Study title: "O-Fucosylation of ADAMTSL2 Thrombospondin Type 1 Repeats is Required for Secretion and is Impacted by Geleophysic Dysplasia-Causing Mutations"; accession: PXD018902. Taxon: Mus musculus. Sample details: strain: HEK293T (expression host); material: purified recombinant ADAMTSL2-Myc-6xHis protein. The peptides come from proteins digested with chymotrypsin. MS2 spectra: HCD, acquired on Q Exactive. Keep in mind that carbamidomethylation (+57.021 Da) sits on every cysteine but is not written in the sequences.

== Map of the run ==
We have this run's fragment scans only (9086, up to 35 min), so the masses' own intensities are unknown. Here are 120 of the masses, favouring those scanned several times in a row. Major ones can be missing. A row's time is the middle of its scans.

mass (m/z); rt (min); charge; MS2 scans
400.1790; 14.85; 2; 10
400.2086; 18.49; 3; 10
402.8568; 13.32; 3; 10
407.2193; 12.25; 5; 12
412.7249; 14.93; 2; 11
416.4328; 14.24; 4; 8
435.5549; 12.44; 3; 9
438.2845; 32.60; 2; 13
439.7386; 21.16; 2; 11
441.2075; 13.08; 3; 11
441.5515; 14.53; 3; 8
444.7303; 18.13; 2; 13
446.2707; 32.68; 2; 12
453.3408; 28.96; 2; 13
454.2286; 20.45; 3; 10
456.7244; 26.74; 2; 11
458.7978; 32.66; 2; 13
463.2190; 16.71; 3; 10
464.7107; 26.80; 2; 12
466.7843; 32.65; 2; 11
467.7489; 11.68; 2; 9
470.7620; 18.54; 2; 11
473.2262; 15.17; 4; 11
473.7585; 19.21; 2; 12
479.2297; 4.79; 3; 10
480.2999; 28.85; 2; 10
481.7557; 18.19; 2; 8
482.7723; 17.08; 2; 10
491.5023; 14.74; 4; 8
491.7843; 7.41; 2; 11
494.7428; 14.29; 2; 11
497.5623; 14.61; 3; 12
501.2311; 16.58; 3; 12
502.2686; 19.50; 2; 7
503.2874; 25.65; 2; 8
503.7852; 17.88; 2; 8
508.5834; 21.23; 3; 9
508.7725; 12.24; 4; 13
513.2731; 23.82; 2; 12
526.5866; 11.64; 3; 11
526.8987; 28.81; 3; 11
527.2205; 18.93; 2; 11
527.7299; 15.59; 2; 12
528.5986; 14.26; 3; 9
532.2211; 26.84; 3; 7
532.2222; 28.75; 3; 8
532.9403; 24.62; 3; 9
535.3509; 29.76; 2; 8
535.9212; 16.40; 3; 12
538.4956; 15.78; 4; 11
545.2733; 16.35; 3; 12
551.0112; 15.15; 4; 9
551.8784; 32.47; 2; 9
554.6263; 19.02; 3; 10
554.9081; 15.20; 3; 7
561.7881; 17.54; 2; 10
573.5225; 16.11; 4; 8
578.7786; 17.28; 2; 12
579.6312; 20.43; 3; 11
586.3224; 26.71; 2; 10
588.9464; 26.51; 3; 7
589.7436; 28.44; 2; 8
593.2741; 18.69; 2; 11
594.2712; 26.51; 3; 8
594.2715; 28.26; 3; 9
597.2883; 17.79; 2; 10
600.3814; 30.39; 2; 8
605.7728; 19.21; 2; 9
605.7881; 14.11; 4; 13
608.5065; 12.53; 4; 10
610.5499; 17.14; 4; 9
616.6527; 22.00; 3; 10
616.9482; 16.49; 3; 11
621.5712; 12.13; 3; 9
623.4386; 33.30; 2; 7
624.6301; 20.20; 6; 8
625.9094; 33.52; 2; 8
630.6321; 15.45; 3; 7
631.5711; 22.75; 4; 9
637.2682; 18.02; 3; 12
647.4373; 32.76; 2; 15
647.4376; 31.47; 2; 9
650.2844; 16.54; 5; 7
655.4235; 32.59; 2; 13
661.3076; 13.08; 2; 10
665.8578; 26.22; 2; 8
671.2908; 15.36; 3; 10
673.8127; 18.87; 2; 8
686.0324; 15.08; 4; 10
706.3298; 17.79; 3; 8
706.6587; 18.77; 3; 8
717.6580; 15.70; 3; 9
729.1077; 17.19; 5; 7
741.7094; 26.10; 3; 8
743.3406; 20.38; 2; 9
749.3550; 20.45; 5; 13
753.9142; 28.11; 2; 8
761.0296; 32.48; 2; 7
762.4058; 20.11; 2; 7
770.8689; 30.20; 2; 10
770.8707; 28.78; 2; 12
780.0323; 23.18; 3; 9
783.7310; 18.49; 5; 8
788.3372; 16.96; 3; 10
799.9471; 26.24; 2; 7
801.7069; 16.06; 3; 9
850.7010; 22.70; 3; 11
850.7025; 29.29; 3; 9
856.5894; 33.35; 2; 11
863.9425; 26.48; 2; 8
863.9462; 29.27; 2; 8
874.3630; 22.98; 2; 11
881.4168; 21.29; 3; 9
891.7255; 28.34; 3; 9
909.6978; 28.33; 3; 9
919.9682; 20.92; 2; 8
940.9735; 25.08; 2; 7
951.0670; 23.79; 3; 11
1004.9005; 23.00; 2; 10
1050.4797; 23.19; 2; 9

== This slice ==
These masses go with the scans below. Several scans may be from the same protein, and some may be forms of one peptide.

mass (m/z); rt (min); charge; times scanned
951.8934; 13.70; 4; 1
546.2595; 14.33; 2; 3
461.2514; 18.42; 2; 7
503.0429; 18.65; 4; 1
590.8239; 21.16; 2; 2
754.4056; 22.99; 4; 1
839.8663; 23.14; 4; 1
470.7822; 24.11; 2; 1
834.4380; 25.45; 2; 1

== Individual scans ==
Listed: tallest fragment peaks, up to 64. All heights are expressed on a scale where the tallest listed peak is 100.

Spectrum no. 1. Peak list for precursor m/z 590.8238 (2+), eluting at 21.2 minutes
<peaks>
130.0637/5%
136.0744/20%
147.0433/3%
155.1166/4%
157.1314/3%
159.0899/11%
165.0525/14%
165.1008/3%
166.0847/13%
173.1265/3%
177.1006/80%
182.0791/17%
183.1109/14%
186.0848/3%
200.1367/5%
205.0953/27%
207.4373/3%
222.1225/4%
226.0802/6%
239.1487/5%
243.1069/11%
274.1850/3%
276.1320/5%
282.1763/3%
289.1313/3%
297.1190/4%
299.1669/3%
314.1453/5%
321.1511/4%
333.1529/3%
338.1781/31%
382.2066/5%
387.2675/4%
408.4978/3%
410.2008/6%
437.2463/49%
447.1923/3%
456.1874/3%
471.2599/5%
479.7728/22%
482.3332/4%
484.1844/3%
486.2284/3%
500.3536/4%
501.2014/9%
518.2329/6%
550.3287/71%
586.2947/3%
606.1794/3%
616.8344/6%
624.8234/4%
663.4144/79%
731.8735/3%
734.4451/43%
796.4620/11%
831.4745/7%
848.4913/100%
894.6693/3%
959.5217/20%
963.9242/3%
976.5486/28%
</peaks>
Peptide matches:
  GFQNALIVRY 95%
Source protein: Albumin (ALB, P02769, Bos taurus), a common contaminant
What each peak is:
<peaks>
130.0637/5% unknown
136.0744/20% immonium Y
147.0433/3% unknown
155.1166/4% unknown
157.1314/3% unknown
159.0899/11% unknown
165.0525/14% unknown
165.1008/3% unknown
166.0847/13% unknown
173.1265/3% unknown
177.1006/80% a2
182.0791/17% y1
183.1109/14% unknown
186.0848/3% NA internal
200.1367/5% unknown
205.0953/27% b2
207.4373/3% unknown
222.1225/4% unknown
226.0802/6% unknown
239.1487/5% unknown
243.1069/11% QN internal
274.1850/3% unknown
276.1320/5% FQ internal
282.1763/3% unknown
289.1313/3% unknown
297.1190/4% unknown
299.1669/3% NAL internal
314.1453/5% QNA internal
321.1511/4% y2-NH3
333.1529/3% b3
338.1781/31% y2
382.2066/5% unknown
387.2675/4% unknown
408.4978/3% unknown
410.2008/6% unknown
437.2463/49% y3
447.1923/3% b4
456.1874/3% unknown
471.2599/5% unknown
479.7728/22% unknown
482.3332/4% unknown
484.1844/3% unknown
486.2284/3% unknown
500.3536/4% unknown
501.2014/9% b5-NH3
518.2329/6% b5
550.3287/71% y4
586.2947/3% unknown
606.1794/3% unknown
616.8344/6% unknown
624.8234/4% unknown
663.4144/79% y5
731.8735/3% unknown
734.4451/43% y6
796.4620/11% unknown
831.4745/7% unknown
848.4913/100% y7
894.6693/3% unknown
959.5217/20% y8-NH3
963.9242/3% unknown
976.5486/28% y8
</peaks>

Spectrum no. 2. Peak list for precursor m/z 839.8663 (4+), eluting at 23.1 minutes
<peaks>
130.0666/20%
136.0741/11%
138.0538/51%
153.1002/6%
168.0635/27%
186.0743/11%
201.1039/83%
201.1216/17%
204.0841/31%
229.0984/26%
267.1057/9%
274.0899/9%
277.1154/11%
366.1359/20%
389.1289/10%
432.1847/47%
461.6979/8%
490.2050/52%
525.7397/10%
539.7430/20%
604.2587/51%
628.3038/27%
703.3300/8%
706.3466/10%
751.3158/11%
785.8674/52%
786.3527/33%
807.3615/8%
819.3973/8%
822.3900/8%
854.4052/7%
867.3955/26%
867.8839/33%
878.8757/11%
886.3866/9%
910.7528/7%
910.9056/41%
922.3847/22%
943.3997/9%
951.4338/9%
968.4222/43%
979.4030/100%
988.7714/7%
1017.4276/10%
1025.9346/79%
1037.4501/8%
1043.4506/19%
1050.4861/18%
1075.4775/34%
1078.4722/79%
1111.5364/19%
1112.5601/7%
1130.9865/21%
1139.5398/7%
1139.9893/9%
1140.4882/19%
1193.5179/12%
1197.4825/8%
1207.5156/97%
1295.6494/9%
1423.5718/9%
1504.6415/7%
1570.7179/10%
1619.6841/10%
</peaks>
Peptide matches: none found

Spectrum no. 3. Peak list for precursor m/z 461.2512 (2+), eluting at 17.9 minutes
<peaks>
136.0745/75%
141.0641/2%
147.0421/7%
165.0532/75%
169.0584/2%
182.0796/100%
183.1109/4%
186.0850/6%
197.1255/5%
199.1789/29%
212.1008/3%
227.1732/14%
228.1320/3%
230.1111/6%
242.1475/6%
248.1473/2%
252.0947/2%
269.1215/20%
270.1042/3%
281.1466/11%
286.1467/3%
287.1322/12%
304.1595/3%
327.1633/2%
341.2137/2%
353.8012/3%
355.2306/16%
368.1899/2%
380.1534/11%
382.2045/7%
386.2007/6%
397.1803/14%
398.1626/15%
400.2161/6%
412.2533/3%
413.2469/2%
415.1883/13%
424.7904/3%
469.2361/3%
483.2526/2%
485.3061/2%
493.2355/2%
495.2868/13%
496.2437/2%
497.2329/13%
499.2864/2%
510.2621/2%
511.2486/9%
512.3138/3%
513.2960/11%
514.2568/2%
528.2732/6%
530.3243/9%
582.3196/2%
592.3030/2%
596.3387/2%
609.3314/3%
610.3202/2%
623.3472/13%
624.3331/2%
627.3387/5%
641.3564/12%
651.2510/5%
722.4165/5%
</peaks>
Peptide matches:
  LIQGTQVY 99%
Source protein: Hemopexin (Hpx, Q91X72)
What each peak is:
<peaks>
136.0745/75% immonium Y
141.0641/2% unknown
147.0421/7% unknown
165.0532/75% unknown
169.0584/2% unknown
182.0796/100% y1
183.1109/4% unknown
186.0850/6% QG internal
197.1255/5% unknown
199.1789/29% a2
212.1008/3% TQ-H2O internal
227.1732/14% b2
228.1320/3% QV internal
230.1111/6% TQ internal
242.1475/6% IQ internal
248.1473/2% unknown
252.0947/2% unknown
269.1215/20% QGT-H2O internal
270.1042/3% unknown
281.1466/11% y2
286.1467/3% unknown
287.1322/12% QGT internal
304.1595/3% unknown
327.1633/2% unknown
341.2137/2% unknown
353.8012/3% unknown
355.2306/16% b3
368.1899/2% unknown
380.1534/11% unknown
382.2045/7% unknown
386.2007/6% GTQV internal
397.1803/14% unknown
398.1626/15% unknown
400.2161/6% IQGT internal
412.2533/3% b4
413.2469/2% unknown
415.1883/13% QGTQ internal
424.7904/3% unknown
469.2361/3% unknown
483.2526/2% unknown
485.3061/2% a5
493.2355/2% unknown
495.2868/13% b5-H2O
496.2437/2% unknown
497.2329/13% unknown
499.2864/2% unknown
510.2621/2% unknown
511.2486/9% unknown
512.3138/3% unknown
513.2960/11% b5
514.2568/2% unknown
528.2732/6% unknown
530.3243/9% unknown
582.3196/2% unknown
592.3030/2% unknown
596.3387/2% unknown
609.3314/3% unknown
610.3202/2% unknown
623.3472/13% b6-H2O
624.3331/2% b6-NH3
627.3387/5% unknown
641.3564/12% b6
651.2510/5% unknown
722.4165/5% b7-H2O
</peaks>

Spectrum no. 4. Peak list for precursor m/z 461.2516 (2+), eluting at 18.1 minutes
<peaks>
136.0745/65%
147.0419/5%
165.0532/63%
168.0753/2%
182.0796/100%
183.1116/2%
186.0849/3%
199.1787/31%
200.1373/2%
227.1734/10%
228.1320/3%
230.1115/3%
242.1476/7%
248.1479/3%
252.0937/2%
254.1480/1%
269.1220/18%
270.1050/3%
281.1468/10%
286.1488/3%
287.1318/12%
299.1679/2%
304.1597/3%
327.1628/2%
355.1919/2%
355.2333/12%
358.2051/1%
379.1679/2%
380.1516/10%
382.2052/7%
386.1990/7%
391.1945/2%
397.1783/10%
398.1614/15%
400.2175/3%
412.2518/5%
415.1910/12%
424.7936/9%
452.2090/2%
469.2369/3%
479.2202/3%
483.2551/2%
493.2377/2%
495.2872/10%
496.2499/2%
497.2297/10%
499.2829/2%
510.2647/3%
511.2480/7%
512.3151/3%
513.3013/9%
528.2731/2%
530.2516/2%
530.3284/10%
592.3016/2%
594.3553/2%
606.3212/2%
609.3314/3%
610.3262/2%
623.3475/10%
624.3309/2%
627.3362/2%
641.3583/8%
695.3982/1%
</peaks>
The same precursor as scan 3 and at about the same time. The peaks in common include that scan's b2, b3, b4, b5, b6, y1 and y2.
Peptide matches:
  LIQGTQVY 95%
Source protein: Hemopexin (Hpx, Q91X72)
What each peak is:
<peaks>
136.0745/65% immonium Y
147.0419/5% unknown
165.0532/63% unknown
168.0753/2% unknown
182.0796/100% y1
183.1116/2% unknown
186.0849/3% QG internal
199.1787/31% a2
200.1373/2% QV-CO internal
227.1734/10% b2
228.1320/3% QV internal
230.1115/3% TQ internal
242.1476/7% IQ internal
248.1479/3% unknown
252.0937/2% unknown
254.1480/1% unknown
269.1220/18% QGT-H2O internal
270.1050/3% unknown
281.1468/10% y2
286.1488/3% unknown
287.1318/12% QGT internal
299.1679/2% IQG internal
304.1597/3% unknown
327.1628/2% unknown
355.1919/2% unknown
355.2333/12% b3
358.2051/1% unknown
379.1679/2% unknown
380.1516/10% unknown
382.2052/7% unknown
386.1990/7% GTQV internal
391.1945/2% y3-H2O
397.1783/10% unknown
398.1614/15% unknown
400.2175/3% IQGT internal
412.2518/5% b4
415.1910/12% QGTQ internal
424.7936/9% unknown
452.2090/2% unknown
469.2369/3% unknown
479.2202/3% unknown
483.2551/2% unknown
493.2377/2% unknown
495.2872/10% b5-H2O
496.2499/2% unknown
497.2297/10% unknown
499.2829/2% unknown
510.2647/3% unknown
511.2480/7% unknown
512.3151/3% unknown
513.3013/9% b5
528.2731/2% unknown
530.2516/2% unknown
530.3284/10% unknown
592.3016/2% unknown
594.3553/2% unknown
606.3212/2% unknown
609.3314/3% unknown
610.3262/2% unknown
623.3475/10% b6-H2O
624.3309/2% b6-NH3
627.3362/2% unknown
641.3583/8% b6
695.3982/1% unknown
</peaks>

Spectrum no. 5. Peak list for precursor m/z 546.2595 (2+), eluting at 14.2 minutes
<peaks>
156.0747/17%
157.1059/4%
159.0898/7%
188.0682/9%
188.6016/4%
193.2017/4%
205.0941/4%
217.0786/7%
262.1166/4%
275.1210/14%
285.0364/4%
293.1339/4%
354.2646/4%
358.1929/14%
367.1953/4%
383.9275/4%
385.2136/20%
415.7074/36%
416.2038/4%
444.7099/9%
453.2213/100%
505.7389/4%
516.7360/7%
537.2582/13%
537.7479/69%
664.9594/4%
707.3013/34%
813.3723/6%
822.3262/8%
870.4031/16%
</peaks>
Peptide matches:
  RLDSSRDGW 99%
Source protein: Hemopexin (Hpx, Q91X72)
What each peak is:
<peaks>
156.0747/17% unknown
157.1059/4% unknown
159.0898/7% immonium W
188.0682/9% unknown
188.6016/4% unknown
193.2017/4% unknown
205.0941/4% y1
217.0786/7% unknown
262.1166/4% y2
275.1210/14% unknown
285.0364/4% unknown
293.1339/4% unknown
354.2646/4% unknown
358.1929/14% b6²⁺
367.1953/4% unknown
383.9275/4% unknown
385.2136/20% b3
415.7074/36% b7²⁺
416.2038/4% unknown
444.7099/9% unknown
453.2213/100% unknown
505.7389/4% unknown
516.7360/7% unknown
537.2582/13% precursor-H2O²⁺
537.7479/69% precursor-NH3²⁺
664.9594/4% unknown
707.3013/34% y6
813.3723/6% b7-NH3
822.3262/8% y7
870.4031/16% b8-NH3
</peaks>

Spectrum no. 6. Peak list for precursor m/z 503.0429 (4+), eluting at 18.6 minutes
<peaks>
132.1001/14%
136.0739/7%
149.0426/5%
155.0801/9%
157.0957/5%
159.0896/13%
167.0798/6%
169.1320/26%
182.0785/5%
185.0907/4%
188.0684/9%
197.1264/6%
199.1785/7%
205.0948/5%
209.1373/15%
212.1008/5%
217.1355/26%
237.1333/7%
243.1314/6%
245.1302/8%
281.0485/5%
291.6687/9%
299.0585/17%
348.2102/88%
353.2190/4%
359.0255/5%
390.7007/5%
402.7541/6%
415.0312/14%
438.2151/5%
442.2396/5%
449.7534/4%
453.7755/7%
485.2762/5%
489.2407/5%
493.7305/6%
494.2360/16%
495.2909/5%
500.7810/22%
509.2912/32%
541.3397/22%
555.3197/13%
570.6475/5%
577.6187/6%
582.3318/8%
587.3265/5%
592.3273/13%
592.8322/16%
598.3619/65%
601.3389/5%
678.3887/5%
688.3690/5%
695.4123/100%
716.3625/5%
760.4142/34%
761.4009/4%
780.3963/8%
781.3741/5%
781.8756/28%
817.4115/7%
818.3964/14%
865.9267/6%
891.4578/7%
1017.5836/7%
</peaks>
Peptide matches:
  HVGKTPIVGQPSIPGGPVRL 90%
Source protein: Alpha-2-HS-glycoprotein (AHSG, P12763, Bos taurus), a common contaminant
What each peak is:
<peaks>
132.1001/14% y1
136.0739/7% unknown
149.0426/5% unknown
155.0801/9% PG internal
157.0957/5% VG internal
159.0896/13% unknown
167.0798/6% PS-H2O internal
169.1320/26% PV-CO internal
182.0785/5% unknown
185.0907/4% PS internal
188.0684/9% unknown
197.1264/6% PV internal
199.1785/7% unknown
205.0948/5% unknown
209.1373/15% a2
212.1008/5% PGG internal
217.1355/26% unknown
237.1333/7% b2
243.1314/6% unknown
245.1302/8% unknown
281.0485/5% unknown
291.6687/9% unknown
299.0585/17% unknown
348.2102/88% y7²⁺
353.2190/4% unknown
359.0255/5% unknown
390.7007/5% unknown
402.7541/6% unknown
415.0312/14% unknown
438.2151/5% unknown
442.2396/5% unknown
449.7534/4% unknown
453.7755/7% unknown
485.2762/5% unknown
489.2407/5% unknown
493.7305/6% unknown
494.2360/16% unknown
495.2909/5% PIVGQ internal
500.7810/22% b10-NH3²⁺
509.2912/32% b10²⁺
541.3397/22% y5
555.3197/13% unknown
570.6475/5% unknown
577.6187/6% unknown
582.3318/8% unknown
587.3265/5% unknown
592.3273/13% b12-H2O²⁺
592.8322/16% b12-H2O²⁺+i
598.3619/65% y6
601.3389/5% b12²⁺
678.3887/5% y7-NH3
688.3690/5% unknown
695.4123/100% y7
716.3625/5% unknown
760.4142/34% unknown
761.4009/4% unknown
780.3963/8% unknown
781.3741/5% unknown
781.8756/28% unknown
817.4115/7% unknown
818.3964/14% unknown
865.9267/6% unknown
891.4578/7% unknown
1017.5836/7% b10
</peaks>

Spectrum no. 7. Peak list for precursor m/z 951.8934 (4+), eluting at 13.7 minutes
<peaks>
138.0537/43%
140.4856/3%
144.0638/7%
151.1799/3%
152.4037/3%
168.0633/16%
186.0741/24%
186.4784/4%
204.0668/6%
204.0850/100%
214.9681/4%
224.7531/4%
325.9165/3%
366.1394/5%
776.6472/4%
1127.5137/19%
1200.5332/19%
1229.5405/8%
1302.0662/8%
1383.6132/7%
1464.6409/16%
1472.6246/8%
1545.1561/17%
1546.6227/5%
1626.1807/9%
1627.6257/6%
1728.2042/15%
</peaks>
Peptide matches: no reliable match

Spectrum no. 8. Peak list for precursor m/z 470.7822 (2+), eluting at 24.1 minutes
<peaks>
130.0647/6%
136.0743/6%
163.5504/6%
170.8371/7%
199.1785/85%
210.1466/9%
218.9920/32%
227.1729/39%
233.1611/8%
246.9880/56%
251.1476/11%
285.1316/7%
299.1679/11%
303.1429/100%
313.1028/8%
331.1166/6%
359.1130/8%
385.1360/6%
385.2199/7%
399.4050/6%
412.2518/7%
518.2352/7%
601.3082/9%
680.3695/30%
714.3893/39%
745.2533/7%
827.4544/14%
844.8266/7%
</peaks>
Peptide matches: none found

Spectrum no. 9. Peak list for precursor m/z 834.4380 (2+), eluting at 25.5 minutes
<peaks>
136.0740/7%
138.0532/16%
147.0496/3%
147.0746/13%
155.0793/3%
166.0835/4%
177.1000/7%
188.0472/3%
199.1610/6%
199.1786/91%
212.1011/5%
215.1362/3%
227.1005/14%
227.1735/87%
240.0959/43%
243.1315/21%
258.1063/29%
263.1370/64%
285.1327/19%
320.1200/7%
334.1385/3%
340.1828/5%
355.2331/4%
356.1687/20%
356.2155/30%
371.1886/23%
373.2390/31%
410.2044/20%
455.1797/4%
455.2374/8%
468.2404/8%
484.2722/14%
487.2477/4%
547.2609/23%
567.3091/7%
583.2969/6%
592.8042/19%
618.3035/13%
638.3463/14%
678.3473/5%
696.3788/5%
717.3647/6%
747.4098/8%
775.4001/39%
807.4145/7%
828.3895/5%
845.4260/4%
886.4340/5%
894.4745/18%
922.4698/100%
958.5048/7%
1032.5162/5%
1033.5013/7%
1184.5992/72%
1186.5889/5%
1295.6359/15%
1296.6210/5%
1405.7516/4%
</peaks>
Peptide matches:
  LLEQPEIQVAHFPF 99%
Source protein: Alpha-2-antiplasmin (Serpinf2, Q61247)
What each peak is:
<peaks>
136.0740/7% unknown
138.0532/16% unknown
147.0496/3% unknown
147.0746/13% unknown
155.0793/3% unknown
166.0835/4% y1
177.1000/7% unknown
188.0472/3% unknown
199.1610/6% unknown
199.1786/91% a2
212.1011/5% unknown
215.1362/3% LE-CO internal
227.1005/14% PE internal
227.1735/87% b2
240.0959/43% EQ-H2O internal
243.1315/21% LE internal
258.1063/29% EQ internal
263.1370/64% y2
285.1327/19% HF internal
320.1200/7% unknown
334.1385/3% unknown
340.1828/5% PEI internal
355.2331/4% unknown
356.1687/20% AHF internal
356.2155/30% b3
371.1886/23% LEQ internal
373.2390/31% unknown
410.2044/20% y3
455.1797/4% unknown
455.2374/8% VAHF internal
468.2404/8% LEQP internal
484.2722/14% b4
487.2477/4% unknown
547.2609/23% y4
567.3091/7% PEIQV internal
583.2969/6% unknown
592.8042/19% y10²⁺
618.3035/13% y5
638.3463/14% PEIQVA internal
678.3473/5% unknown
696.3788/5% unknown
717.3647/6% y6
747.4098/8% unknown
775.4001/39% unknown
807.4145/7% unknown
828.3895/5% y7-NH3
845.4260/4% y7
886.4340/5% unknown
894.4745/18% unknown
922.4698/100% unknown
958.5048/7% y8
1032.5162/5% unknown
1033.5013/7% unknown
1184.5992/72% y10
1186.5889/5% unknown
1295.6359/15% y11-NH3
1296.6210/5% unknown
1405.7516/4% unknown
</peaks>

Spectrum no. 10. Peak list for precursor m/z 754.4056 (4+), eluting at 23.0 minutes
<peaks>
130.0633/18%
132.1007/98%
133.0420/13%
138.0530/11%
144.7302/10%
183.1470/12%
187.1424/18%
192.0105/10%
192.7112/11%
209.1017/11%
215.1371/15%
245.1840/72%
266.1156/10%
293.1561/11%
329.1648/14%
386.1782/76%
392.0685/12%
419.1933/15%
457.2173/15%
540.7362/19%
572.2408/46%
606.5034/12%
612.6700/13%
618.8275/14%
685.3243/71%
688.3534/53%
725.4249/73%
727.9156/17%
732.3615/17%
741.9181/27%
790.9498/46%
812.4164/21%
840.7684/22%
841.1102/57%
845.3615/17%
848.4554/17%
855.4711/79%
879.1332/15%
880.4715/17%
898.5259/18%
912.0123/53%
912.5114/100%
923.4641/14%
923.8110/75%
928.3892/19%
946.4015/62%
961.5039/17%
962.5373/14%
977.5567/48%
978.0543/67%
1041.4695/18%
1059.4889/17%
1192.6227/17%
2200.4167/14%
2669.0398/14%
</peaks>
Peptide matches:
  TFHADICTLPDTEKQIKKQTALVELL picked at isotope +2 90%
Source protein: Albumin (ALB, P02769, Bos taurus), a common contaminant
What each peak is:
<peaks>
130.0633/18% unknown
132.1007/98% y1
133.0420/13% immonium C(cam)
138.0530/11% unknown
144.7302/10% unknown
183.1470/12% unknown
187.1424/18% unknown
192.0105/10% unknown
192.7112/11% unknown
209.1017/11% unknown
215.1371/15% unknown
245.1840/72% y2
266.1156/10% unknown
293.1561/11% unknown
329.1648/14% unknown
386.1782/76% b3
392.0685/12% unknown
419.1933/15% unknown
457.2173/15% b4
540.7362/19% unknown
572.2408/46% b5
606.5034/12% unknown
612.6700/13% unknown
618.8275/14% unknown
685.3243/71% b6
688.3534/53% unknown
725.4249/73% unknown
727.9156/17% unknown
732.3615/17% unknown
741.9181/27% unknown
790.9498/46% unknown
812.4164/21% unknown
840.7684/22% unknown
841.1102/57% unknown
845.3615/17% b7
848.4554/17% unknown
855.4711/79% unknown
879.1332/15% unknown
880.4715/17% b23³⁺
898.5259/18% unknown
912.0123/53% unknown
912.5114/100% unknown
923.4641/14% b24³⁺
923.8110/75% unknown
928.3892/19% b8-H2O
946.4015/62% b8
961.5039/17% unknown
962.5373/14% unknown
977.5567/48% y17²⁺
978.0543/67% y17²⁺+i
1041.4695/18% b9-H2O
1059.4889/17% b9
1192.6227/17% unknown
2200.4167/14% unknown
2669.0398/14% unknown
</peaks>

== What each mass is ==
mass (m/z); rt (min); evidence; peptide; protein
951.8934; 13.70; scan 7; unassigned; -
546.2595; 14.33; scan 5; RLDSSRDGW; Hpx
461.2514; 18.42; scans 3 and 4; LIQGTQVY; Hpx
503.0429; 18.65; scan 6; HVGKTPIVGQPSIPGGPVRL; AHSG of Bos taurus, a contaminant
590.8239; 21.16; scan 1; GFQNALIVRY; ALB of Bos taurus, a contaminant
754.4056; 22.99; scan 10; TFHADICTLPDTEKQIKKQTALVELL picked at isotope +2; ALB of Bos taurus, a contaminant
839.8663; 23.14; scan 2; unassigned; -
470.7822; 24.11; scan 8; unassigned; -
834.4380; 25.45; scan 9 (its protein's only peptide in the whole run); LLEQPEIQVAHFPF; Serpinf2 (rests on one peptide)

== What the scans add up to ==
- Scans 1 and 10: 2 peptides of Albumin (ALB, P02769, Bos taurus), a common contaminant. These scans cover residues 425-434 and 531-556 of its 607 residues.
- Scans 3, 4 and 5: 2 peptides of Hemopexin (Hpx, Q91X72). These scans cover residues 282-290 and 318-325 of its 460 residues.